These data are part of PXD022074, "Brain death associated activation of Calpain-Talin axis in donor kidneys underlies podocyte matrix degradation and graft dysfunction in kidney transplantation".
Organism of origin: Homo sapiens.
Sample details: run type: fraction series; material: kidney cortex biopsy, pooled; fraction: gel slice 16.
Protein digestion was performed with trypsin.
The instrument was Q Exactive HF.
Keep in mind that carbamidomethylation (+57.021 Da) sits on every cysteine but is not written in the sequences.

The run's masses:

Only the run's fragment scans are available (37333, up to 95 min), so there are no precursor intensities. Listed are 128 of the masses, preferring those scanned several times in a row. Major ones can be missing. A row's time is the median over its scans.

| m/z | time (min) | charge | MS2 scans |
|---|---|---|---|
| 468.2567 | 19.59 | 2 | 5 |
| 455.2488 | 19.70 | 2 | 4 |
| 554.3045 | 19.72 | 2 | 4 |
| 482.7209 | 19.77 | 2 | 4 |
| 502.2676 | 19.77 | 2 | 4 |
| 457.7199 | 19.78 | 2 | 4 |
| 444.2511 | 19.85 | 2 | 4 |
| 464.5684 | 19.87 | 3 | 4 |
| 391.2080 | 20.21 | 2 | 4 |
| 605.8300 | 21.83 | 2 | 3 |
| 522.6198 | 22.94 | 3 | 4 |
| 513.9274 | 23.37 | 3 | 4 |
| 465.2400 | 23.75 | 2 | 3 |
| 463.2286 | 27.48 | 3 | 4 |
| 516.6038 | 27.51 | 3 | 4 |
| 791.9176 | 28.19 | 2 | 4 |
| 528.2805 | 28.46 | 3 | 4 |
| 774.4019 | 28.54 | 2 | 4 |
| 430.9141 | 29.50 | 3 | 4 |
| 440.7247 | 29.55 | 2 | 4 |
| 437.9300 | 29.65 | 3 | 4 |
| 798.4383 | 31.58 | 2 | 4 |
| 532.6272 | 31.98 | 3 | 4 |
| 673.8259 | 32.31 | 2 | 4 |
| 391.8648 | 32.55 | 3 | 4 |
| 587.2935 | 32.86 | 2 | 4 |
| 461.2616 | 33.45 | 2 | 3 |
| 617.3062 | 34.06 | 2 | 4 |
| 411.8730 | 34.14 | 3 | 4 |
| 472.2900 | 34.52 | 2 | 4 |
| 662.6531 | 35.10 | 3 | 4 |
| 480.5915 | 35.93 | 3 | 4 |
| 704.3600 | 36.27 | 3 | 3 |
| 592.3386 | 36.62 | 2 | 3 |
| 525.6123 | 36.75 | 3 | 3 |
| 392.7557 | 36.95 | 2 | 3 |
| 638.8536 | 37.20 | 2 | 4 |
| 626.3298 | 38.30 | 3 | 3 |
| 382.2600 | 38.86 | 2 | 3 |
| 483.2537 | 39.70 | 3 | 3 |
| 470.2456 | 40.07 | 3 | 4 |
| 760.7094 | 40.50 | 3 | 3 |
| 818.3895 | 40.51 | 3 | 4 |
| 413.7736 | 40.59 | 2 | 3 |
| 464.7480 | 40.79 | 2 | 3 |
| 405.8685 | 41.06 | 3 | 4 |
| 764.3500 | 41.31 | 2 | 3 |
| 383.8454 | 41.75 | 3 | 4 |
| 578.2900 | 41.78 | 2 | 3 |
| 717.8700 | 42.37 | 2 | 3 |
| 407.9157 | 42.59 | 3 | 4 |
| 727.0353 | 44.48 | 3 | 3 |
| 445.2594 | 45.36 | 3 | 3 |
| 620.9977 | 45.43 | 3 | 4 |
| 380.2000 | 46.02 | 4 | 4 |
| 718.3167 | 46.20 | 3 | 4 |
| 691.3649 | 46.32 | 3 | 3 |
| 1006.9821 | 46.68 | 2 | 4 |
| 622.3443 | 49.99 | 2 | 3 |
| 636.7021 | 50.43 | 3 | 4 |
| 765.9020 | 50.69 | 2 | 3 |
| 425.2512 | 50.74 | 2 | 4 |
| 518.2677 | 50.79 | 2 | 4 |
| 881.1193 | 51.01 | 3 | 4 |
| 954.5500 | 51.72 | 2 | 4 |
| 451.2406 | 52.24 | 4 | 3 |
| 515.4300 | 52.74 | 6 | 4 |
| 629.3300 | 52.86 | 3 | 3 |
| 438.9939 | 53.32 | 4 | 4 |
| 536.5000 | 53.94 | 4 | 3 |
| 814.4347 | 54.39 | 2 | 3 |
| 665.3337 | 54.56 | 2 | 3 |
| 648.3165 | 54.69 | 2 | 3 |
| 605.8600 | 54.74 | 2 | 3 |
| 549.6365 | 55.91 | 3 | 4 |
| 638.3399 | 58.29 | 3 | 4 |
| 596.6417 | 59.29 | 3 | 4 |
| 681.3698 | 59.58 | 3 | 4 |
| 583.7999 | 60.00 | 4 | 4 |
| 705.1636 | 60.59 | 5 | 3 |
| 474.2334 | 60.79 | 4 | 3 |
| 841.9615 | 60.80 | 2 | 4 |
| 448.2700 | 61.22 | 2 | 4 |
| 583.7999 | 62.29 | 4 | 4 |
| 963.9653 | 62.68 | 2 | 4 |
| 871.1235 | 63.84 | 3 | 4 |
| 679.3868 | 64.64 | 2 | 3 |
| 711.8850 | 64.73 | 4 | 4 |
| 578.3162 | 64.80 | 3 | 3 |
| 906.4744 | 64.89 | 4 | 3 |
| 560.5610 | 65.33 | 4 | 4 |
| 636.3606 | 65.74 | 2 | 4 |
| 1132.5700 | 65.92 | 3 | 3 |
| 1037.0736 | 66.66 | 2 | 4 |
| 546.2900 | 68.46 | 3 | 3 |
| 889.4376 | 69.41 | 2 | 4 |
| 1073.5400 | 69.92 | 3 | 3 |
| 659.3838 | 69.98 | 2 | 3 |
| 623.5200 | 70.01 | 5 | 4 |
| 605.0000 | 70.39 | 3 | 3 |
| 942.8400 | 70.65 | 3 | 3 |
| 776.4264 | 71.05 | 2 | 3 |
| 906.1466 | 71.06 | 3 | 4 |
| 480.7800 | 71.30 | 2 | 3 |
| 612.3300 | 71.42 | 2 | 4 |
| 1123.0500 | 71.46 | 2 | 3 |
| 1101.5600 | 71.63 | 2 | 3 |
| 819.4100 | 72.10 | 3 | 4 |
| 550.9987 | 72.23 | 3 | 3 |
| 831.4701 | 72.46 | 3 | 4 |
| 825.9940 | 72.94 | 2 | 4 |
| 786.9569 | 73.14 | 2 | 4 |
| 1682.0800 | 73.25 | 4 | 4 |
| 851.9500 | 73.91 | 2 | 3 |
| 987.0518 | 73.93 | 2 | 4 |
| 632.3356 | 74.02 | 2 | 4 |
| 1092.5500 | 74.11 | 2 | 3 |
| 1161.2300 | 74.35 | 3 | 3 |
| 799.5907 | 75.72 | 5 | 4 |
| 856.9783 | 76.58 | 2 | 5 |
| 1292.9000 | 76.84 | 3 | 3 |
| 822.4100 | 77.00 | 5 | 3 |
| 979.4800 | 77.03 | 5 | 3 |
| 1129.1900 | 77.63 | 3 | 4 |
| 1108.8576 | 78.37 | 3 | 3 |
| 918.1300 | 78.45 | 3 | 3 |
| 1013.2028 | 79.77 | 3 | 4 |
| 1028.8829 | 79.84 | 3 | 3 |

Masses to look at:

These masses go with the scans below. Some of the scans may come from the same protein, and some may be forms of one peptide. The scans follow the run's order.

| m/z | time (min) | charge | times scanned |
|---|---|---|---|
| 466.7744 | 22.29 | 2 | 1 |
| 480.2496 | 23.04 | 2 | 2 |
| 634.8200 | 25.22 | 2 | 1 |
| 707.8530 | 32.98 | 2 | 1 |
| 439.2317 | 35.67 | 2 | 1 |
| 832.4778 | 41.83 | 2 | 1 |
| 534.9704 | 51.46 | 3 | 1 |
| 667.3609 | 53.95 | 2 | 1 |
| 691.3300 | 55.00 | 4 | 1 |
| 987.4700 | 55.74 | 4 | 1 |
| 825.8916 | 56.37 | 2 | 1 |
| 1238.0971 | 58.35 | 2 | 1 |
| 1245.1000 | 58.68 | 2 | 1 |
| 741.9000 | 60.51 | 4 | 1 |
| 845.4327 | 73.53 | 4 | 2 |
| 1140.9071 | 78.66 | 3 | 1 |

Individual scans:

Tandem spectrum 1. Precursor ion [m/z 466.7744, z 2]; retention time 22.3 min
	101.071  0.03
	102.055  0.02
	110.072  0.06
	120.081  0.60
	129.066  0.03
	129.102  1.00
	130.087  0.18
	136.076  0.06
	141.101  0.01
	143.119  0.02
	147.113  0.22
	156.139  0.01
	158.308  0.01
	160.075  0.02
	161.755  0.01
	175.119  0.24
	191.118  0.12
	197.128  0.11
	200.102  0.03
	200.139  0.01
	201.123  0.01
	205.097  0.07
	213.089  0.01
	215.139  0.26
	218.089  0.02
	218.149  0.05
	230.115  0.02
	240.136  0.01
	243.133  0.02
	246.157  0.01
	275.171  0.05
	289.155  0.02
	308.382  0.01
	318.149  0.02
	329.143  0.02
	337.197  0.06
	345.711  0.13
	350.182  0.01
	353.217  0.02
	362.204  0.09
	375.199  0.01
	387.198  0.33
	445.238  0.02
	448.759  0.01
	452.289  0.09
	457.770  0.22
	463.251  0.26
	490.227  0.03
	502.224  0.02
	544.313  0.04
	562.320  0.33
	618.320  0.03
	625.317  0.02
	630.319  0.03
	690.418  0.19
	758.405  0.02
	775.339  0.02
Top hit: EIKVTSGAK 99%
Peak annotations:
GA-CO internal	101.071
a1	102.055
GA internal	129.066
y1-H2O	129.102
y1-NH3	130.087
y1	147.113
y2-H2O	200.139
y2-NH3	201.123
a2	215.139
y2	218.149
b2	243.133
y3	275.171
y7-NH3++	337.197
y7++	345.711
b3-H2O	353.217
y4	362.204
y5-H2O	445.238
b4-H2O	452.289
p-H2O++	457.770
y5	463.251
y6-H2O	544.313
y6	562.320
y7	690.418

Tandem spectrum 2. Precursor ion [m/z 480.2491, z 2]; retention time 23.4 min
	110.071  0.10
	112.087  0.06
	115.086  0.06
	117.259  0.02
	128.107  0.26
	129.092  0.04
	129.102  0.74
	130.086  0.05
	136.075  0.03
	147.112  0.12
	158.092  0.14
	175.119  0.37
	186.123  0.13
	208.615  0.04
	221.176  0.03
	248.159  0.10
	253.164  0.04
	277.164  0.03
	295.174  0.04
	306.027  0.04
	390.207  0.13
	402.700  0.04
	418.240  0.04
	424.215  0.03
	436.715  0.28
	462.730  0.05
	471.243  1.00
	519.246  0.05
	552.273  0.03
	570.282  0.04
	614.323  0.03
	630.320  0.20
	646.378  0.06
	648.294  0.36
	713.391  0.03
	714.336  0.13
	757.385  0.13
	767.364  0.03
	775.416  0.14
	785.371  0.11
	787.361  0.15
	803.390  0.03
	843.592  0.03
Top hit: (+42.01)-IREESGAR 85%
Peak annotations:
Imm-R-NH3	112.087
a1	128.107
y1-NH3	158.092
y1	175.119
b2-NH3	295.174
y4	390.207
y7++	402.700
b3-NH3	424.215
p-H2O++	471.243
y5	519.246
b4-H2O	552.273
b4	570.282
y6	648.294
b6	714.336
b7-H2O	767.364
b7	785.371
y7-NH3	787.361

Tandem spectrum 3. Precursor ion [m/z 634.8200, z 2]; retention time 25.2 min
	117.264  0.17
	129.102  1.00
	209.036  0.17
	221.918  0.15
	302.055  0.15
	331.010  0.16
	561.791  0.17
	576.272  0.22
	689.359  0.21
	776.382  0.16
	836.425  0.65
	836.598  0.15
Top hit: ESSKFIAENSR with an M+1 precursor 90%
Peak annotations:
y5	576.272
y6	689.359
y7	836.425

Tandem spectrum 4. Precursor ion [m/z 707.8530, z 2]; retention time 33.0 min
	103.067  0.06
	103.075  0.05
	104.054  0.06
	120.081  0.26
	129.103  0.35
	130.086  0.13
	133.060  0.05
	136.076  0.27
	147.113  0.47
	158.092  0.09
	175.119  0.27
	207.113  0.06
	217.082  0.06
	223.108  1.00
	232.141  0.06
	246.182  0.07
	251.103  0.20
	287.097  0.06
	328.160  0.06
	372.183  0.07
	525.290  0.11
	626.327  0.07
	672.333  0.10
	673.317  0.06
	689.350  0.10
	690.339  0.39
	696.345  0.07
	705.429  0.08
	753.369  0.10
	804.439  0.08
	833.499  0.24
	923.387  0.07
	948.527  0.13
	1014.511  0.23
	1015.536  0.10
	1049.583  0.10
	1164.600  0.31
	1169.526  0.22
Top hit: SYDTDQGRVFVK 99%
Peak annotations:
Imm-F	120.081
y1-H2O	129.103
y1-NH3	130.086
Imm-Y	136.076
y1	147.113
DT internal	217.082
a2	223.108
y2	246.182
b2	251.103
y9++	525.290
y7	833.499
b8	923.387
y8	948.527
y9	1049.583
y10	1164.600
b10	1169.526

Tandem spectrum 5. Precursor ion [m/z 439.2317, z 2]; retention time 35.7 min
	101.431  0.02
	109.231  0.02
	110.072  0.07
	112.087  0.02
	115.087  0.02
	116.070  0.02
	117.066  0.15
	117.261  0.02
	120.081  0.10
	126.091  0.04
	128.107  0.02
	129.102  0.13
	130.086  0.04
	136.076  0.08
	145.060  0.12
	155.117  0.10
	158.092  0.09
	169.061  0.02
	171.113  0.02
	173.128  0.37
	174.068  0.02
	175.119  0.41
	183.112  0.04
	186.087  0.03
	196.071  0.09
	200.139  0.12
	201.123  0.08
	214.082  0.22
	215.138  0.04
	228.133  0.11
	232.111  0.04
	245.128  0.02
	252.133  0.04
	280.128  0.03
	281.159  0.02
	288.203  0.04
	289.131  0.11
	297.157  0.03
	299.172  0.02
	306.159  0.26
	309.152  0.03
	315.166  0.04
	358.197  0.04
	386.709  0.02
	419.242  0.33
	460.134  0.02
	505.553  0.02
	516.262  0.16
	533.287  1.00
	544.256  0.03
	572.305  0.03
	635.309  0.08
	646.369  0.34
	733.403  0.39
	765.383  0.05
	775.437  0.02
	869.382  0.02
Top hit: GSSLNIMR 99%
Peak annotations:
Imm-R-NH3	112.087
a2	117.066
b2	145.060
y1-NH3	158.092
SL-CO internal	173.128
y1	175.119
SL-H2O internal	183.112
LN-CO internal	200.139
SL internal	201.123
b3-H2O	214.082
LN internal	228.133
y2-NH3	289.131
SLN-H2O internal	297.157
y2	306.159
SLN internal	315.166
y6-H2O++	358.197
y3	419.242
y4-NH3	516.262
y4	533.287
b6	572.305
y5	646.369
y6	733.403

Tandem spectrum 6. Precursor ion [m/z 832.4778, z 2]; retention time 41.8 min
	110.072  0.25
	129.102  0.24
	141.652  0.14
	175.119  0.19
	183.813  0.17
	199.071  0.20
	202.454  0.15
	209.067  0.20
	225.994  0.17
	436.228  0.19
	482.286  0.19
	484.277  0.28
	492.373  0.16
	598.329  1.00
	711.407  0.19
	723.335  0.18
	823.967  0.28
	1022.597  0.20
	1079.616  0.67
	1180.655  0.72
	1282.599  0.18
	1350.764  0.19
Top hit: KGQGLTGPTLLPGTPAR 90%
Peak annotations:
y1	175.119
y6	598.329
y7	711.407
p-NH3++	823.967
y10	1022.597
y11	1079.616
y12	1180.655
y14	1350.764

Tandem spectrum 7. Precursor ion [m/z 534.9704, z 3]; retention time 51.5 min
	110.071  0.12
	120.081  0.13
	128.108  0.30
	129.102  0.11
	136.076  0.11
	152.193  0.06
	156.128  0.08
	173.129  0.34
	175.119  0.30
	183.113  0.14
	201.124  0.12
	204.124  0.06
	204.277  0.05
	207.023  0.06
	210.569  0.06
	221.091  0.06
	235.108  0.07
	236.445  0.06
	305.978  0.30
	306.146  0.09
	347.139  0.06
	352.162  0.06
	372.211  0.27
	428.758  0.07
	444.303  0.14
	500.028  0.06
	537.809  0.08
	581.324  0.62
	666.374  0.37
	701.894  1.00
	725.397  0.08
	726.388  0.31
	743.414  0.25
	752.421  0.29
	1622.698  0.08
Top hit: VTAGISFAIPSDRLR 99%
Peak annotations:
Imm-F	120.081
a2	173.129
y1	175.119
b2-H2O	183.113
b2	201.124
SF internal	235.108
SFA internal	306.146
y6++	372.211
y7++	428.758
y3	444.303
y9++	537.809
y10++	581.324
y12++	666.374
y13++	701.894
y6-H2O	725.397
y6-NH3	726.388
y6	743.414
y14++	752.421

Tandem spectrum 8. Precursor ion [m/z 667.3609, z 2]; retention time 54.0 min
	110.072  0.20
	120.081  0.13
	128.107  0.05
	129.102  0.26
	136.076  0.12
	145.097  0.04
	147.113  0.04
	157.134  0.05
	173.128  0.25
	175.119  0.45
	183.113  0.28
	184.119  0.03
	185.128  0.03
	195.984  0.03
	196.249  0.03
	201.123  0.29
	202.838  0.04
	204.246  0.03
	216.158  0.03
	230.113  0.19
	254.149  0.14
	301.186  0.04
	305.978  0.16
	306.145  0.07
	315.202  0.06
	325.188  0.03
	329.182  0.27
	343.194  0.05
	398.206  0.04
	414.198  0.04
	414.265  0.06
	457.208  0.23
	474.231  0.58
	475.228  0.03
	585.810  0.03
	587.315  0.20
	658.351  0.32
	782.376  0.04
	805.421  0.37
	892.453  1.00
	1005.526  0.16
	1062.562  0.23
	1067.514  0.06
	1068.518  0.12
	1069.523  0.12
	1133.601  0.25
Relative to scan 7, this peptide measures about 269.18 Da lighter. Recurring here: that scan's b2 and y1. Shifted by that mass: scan 7's y6 to 474.231 (y4 here).
Top hit: VTAGISFAIPSDR 99%
Peak annotations:
Imm-F	120.081
AI-CO internal	157.134
a2	173.128
y1	175.119
b2-H2O	183.113
b2-H2O isotope	184.119
AI internal	185.128
b2	201.123
TAG internal	230.113
b3-H2O	254.149
a4	301.186
SFA internal	306.145
b4	329.182
y4-NH3	457.208
y4	474.231
y5	587.315
y6	658.351
y7	805.421
y8	892.453
y10	1062.562
y11	1133.601

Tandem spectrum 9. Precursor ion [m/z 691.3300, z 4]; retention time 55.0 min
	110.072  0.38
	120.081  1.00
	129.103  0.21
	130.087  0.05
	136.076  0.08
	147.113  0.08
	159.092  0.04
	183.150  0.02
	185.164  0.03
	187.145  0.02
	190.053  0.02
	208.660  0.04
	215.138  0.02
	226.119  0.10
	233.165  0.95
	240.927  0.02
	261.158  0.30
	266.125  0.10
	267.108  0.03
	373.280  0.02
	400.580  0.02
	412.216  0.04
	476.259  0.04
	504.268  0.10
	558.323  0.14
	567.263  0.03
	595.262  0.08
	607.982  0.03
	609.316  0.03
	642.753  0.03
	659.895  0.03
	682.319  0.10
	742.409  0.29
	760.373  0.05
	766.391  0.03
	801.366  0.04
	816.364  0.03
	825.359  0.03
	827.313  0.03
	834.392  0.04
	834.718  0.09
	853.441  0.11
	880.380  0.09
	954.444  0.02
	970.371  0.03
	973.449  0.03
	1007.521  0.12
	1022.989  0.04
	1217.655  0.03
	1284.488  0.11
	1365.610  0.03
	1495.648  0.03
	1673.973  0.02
Top hit: FIVDGWHEMDAENPLHQPSPSLNK with an M+1 precursor 45% or FIVDGWHEMDAEN(+0.98)PLHQPSPSLNK 25%
The extra dalton could be deamidation or an isotope peak.
Peak annotations for the first candidate:
Imm-H	110.072
Imm-F	120.081
y1-H2O	129.103
y1-NH3	130.087
y1	147.113
Imm-W	159.092
QP internal	226.119
a2	233.165
b2	261.158
HQ internal	266.125
HE internal	267.108
PSLN internal	412.216
PLHQ internal	476.259
y9++	504.268
y5	558.323
y7	742.409
y14++	766.391
y21+++	801.366
b22+++	834.392
y8-NH3	853.441
y9	1007.521
y11	1217.655

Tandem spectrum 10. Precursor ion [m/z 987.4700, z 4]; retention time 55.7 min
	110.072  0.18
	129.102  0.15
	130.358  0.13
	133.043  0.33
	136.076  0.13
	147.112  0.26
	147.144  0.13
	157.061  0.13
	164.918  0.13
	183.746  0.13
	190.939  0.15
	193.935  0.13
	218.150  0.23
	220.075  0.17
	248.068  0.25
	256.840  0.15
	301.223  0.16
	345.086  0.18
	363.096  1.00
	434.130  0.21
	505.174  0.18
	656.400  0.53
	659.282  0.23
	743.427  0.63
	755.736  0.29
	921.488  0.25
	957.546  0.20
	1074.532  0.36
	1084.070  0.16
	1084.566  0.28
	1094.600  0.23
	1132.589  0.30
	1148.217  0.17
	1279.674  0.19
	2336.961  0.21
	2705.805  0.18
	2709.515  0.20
Top hit: CSDAAGYPHATHDLEGPPLDAYSIQGQHTISPLDLAK with an M+1 precursor 85%
Peak annotations:
Imm-H	110.072
y1-H2O	129.102
a1	133.043
Imm-Y	136.076
y1	147.112
y2	218.150
a2	220.075
b2	248.068
b3-H2O	345.086
b3	363.096
b4	434.130
b5	505.174
y6	656.400
PHATHD internal	659.282
y7	743.427
y17++	921.488
y9	957.546
y30+++	1074.532
y20++	1084.070
y20++ isotope	1084.566
y10	1094.600
y21++	1132.589

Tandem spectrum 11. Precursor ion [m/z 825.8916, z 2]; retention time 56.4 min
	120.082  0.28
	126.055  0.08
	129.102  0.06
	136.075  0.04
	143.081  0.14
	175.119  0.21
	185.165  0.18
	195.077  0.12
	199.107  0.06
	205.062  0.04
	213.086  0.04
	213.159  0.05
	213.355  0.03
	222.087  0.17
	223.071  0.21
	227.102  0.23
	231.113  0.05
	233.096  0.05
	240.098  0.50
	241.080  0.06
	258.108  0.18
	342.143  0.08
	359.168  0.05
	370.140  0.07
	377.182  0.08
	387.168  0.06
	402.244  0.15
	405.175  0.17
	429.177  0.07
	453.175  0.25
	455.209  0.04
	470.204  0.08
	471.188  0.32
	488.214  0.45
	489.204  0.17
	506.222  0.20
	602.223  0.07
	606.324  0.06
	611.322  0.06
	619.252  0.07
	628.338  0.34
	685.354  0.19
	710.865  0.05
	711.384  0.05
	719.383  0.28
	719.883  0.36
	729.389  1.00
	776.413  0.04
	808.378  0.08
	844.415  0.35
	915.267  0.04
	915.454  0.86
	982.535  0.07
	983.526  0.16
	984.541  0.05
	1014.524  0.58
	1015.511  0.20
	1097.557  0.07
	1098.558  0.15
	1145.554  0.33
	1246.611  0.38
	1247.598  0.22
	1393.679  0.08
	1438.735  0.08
Top hit: (+42.01)-QSFTMVADTPENLR 90%
Peak annotations:
Imm-F	120.082
a1	143.081
y1	175.119
TP internal	199.107
PE internal	227.102
TM internal	233.096
b2-H2O	240.098
b2-NH3	241.080
b2	258.108
a3	377.182
b3-H2O	387.168
y3	402.244
b3	405.175
b4-H2O	488.214
b4-NH3	489.204
b4	506.222
y5-NH3	611.322
b5-H2O	619.252
y5	628.338
y6-H2O	711.384
y6	729.389
y7	844.415
y8	915.454
y9	1014.524
y10	1145.554
y11	1246.611
y12	1393.679

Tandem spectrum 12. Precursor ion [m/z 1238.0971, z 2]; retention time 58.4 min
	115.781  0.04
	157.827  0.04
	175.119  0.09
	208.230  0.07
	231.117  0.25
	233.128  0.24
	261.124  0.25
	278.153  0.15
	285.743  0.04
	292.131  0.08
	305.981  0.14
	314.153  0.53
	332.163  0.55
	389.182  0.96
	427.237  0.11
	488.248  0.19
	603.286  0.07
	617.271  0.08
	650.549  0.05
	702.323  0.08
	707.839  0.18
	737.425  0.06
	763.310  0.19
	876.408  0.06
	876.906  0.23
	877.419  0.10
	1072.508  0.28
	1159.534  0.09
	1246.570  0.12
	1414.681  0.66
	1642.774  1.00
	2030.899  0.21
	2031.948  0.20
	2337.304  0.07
Top hit: VMTIPYQPMPASSPVICAGGQDR 99%
Peak annotations:
y1	175.119
b2	231.117
PY-CO internal	233.128
PY internal	261.124
YQ internal	292.131
b3-H2O	314.153
b3	332.163
PYQ internal	389.182
b4-H2O	427.237
y6	603.286
PYQPM internal	617.271
y14++	707.839
y7	763.310
y8	876.408
y17-H2O++	876.906
y17-NH3++	877.419
y10	1072.508
y11	1159.534
y12	1246.570
y14	1414.681
y16	1642.774

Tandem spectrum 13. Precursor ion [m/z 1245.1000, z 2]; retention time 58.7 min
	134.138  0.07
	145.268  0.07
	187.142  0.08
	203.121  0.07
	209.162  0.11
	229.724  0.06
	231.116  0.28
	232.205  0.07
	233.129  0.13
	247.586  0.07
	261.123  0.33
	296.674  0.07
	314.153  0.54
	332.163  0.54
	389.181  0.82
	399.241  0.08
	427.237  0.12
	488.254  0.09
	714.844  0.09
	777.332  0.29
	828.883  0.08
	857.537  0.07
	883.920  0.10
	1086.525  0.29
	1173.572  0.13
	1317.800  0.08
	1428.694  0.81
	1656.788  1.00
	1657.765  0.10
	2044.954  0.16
Top hit: no reliable match

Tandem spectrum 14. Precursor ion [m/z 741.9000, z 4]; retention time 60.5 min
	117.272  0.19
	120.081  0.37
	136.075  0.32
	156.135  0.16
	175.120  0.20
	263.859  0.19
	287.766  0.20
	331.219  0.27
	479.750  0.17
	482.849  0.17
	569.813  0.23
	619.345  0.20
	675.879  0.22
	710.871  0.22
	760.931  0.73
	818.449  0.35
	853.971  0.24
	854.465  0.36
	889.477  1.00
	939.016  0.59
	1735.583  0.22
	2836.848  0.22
Top hit: EVPISNGSGFVVAADGLIVTNAHVVADRR with an M+1 precursor 65% or EVPISN(+0.98)GSGFVVAADGLIVTNAHVVADRR 25%
The extra dalton could be deamidation or an isotope peak.
Peak annotations for the first candidate:
Imm-F	120.081
y1	175.120
y2	331.219
y10++	569.813
y11++	619.345
y12++	675.879
y14++	760.931
y15++	818.449
y16++	853.971
y17++	889.477
y18++	939.016

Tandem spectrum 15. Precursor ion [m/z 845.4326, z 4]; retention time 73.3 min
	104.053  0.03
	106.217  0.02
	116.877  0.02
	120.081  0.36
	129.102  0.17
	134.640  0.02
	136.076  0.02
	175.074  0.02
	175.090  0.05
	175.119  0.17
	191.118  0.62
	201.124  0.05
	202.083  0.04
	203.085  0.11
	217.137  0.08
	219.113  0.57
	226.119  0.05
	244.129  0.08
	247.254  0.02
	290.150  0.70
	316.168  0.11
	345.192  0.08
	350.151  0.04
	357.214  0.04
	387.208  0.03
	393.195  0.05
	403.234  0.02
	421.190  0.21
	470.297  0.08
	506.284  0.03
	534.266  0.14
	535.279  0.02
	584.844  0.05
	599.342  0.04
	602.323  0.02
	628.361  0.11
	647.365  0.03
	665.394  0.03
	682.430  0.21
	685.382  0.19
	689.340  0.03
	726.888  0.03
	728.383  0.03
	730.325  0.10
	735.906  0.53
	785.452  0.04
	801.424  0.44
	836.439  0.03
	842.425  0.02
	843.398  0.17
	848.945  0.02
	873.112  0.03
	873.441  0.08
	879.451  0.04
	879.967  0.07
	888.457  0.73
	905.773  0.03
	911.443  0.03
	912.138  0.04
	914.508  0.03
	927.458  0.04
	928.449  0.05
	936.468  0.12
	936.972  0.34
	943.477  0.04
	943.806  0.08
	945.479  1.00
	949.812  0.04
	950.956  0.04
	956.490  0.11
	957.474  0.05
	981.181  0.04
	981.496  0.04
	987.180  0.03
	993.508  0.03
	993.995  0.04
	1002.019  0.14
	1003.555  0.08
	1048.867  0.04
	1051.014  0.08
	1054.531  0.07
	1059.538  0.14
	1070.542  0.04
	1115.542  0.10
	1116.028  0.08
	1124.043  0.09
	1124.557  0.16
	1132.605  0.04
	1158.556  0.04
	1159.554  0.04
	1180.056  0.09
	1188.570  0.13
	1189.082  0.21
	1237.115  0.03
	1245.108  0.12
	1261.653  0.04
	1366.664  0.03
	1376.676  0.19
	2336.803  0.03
Top hit: AFAMIIDKLEEDINSSMTNSTAASRPPVTLR 99%
Peak annotations:
Imm-M	104.053
Imm-F	120.081
AM-CO internal	175.090
y1	175.119
a2	191.118
VT internal	201.124
NS internal	202.083
AM internal	203.085
b2	219.113
DK internal	244.129
b3	290.150
AMI internal	316.168
FAM internal	350.151
IDK internal	357.214
a4	393.195
b4	421.190
IIDK internal	470.297
y11++	584.844
y12++	628.361
b6	647.365
y6-NH3	665.394
y6	682.430
y13++	685.382
y14++	735.906
y15++	801.424
y24+++	873.112
y24+++ isotope	873.441
y17-H2O++	879.451
y17++	888.457
y18-H2O++	936.468
y18-NH3++	936.972
y18++	945.479
y19-NH3++	993.508
y19++	1002.019
b9	1003.555
y20-NH3++	1051.014
y20++	1059.538
y21-NH3++	1115.542
y21++	1124.043
b10	1132.605
y22-NH3++	1180.056
y22++	1188.570
y22++ isotope	1189.082
y23++	1245.108
b11	1261.653
b12	1376.676

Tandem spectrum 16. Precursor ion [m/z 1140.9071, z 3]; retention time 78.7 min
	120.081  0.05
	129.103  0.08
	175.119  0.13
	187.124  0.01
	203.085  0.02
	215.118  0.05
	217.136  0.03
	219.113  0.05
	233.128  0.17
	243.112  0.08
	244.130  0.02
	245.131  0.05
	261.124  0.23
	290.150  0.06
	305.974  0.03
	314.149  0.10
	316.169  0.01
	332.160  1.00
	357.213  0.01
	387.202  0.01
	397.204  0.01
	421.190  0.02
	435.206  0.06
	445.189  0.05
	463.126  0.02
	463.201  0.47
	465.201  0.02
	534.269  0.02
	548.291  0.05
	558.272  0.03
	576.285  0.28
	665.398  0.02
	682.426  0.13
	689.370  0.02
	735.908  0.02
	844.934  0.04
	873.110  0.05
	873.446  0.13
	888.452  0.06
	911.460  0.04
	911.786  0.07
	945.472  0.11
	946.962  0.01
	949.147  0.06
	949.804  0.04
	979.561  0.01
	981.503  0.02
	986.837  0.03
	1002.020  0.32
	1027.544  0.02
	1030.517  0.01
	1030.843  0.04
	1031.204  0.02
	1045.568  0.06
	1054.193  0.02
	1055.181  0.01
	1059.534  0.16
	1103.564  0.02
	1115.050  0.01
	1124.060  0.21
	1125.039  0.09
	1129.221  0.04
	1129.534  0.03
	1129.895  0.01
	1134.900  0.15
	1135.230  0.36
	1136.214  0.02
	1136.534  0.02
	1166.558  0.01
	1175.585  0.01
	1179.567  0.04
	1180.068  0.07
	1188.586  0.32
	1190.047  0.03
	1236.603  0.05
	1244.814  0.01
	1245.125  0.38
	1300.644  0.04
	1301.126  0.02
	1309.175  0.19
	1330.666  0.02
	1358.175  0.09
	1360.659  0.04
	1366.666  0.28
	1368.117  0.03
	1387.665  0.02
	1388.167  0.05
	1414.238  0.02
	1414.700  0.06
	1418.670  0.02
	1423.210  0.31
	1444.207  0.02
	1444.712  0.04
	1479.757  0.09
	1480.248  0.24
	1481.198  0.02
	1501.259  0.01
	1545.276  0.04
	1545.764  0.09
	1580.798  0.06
Relative to scan 15, the neutral mass is about 42.00 Da heavier. Shared peaks include scan 15's y14++, y17++, y18++, y19++, y20++, y21++, y22++ and y23++. Moved by the same mass: scan 15's b4 to 463.201, b6 to 689.370, b9 to 1045.568, b12 to 1418.670.
Top hit: (+42.01)-AFAMIIDKLEEDINSSMTNSTAASRPPVTLR 85%
Peak annotations:
Imm-F	120.081
y1	175.119
AM internal	203.085
MI-CO internal	217.136
FA internal	219.113
a2	233.128
b2-H2O	243.112
DK internal	244.130
MI internal	245.131
b2	261.124
b3-H2O	314.149
AMI internal	316.169
b3	332.160
IDK internal	357.213
a4	435.206
b4-H2O	445.189
b4	463.201
a5	548.291
b5-H2O	558.272
b5	576.285
y6-NH3	665.398
y6	682.426
b6	689.370
y14++	735.908
y16++	844.934
y17++	888.452
y18++	945.472
y9-NH3	979.561
y19++	1002.020
b9-H2O	1027.544
b9	1045.568
y20++	1059.534
y21-H2O++	1115.050
y21++	1124.060
p-H2O+++	1134.900
p-NH3+++	1135.230
y22-H2O++	1179.567
y22-NH3++	1180.068
y22++	1188.586
y23-NH3++	1236.603
y23++	1245.125
y24-NH3++	1300.644
y24++	1309.175
y25-NH3++	1358.175
y25++	1366.666
y26-H2O++	1414.238
y26-NH3++	1414.700
b12	1418.670
y26++	1423.210
y27++	1479.757
y27++ isotope	1480.248
y28++	1545.276
y29++	1580.798

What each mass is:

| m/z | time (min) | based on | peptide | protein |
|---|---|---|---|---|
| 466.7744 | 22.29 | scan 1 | EIKVTSGAK | UBFD1 |
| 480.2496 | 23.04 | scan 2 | (+42.01)-IREESGAR | PCBP1 |
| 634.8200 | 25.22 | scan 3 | ESSKFIAENSR with an M+1 precursor | QNG1 |
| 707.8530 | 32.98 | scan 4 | SYDTDQGRVFVK | FN3KRP |
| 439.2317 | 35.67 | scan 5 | GSSLNIMR | FN3KRP |
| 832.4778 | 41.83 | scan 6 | KGQGLTGPTLLPGTPAR | EHHADH |
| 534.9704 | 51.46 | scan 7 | VTAGISFAIPSDRLR | HTRA2 |
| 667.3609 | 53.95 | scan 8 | VTAGISFAIPSDR | HTRA2 (or a close relative) |
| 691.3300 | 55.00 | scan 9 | FIVDGWHEMDAENPLHQPSPSLNK with an M+1 precursor (only a guess) | HADH, if the peptide is right |
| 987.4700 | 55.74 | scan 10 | CSDAAGYPHATHDLEGPPLDAYSIQGQHTISPLDLAK with an M+1 precursor | PCBP1 |
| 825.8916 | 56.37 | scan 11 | (+42.01)-QSFTMVADTPENLR | LASP1 |
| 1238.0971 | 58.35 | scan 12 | VMTIPYQPMPASSPVICAGGQDR | PCBP1 |
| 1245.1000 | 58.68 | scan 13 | not assigned | - |
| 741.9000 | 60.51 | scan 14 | EVPISNGSGFVVAADGLIVTNAHVVADRR with an M+1 precursor (uncertain) | HTRA2 |
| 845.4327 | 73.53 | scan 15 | AFAMIIDKLEEDINSSMTNSTAASRPPVTLR | PCBP1 |
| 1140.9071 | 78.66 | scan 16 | (+42.01)-AFAMIIDKLEEDINSSMTNSTAASRPPVTLR | PCBP1 |

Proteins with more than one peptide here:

- Scans 2, 10, 12, 15 and 16: 4 peptides of Poly(rC)-binding protein 1 (PCBP1, Q15365). These scans cover residues 39-46, 71-101 and 178-237 of its 356 residues.
- Scans 4 and 5: 2 peptides of Ketosamine-3-kinase (FN3KRP, Q9HA64). These scans cover residues 30-41 and 298-305 of its 309 residues.
- Scans 7, 8 and 14: 3 peptides of Serine protease HTRA2, mitochondrial (HTRA2, O43464). These scans cover residues 176-204 and 325-339 of its 458 residues. 1 of the peptides could also come from a close relative.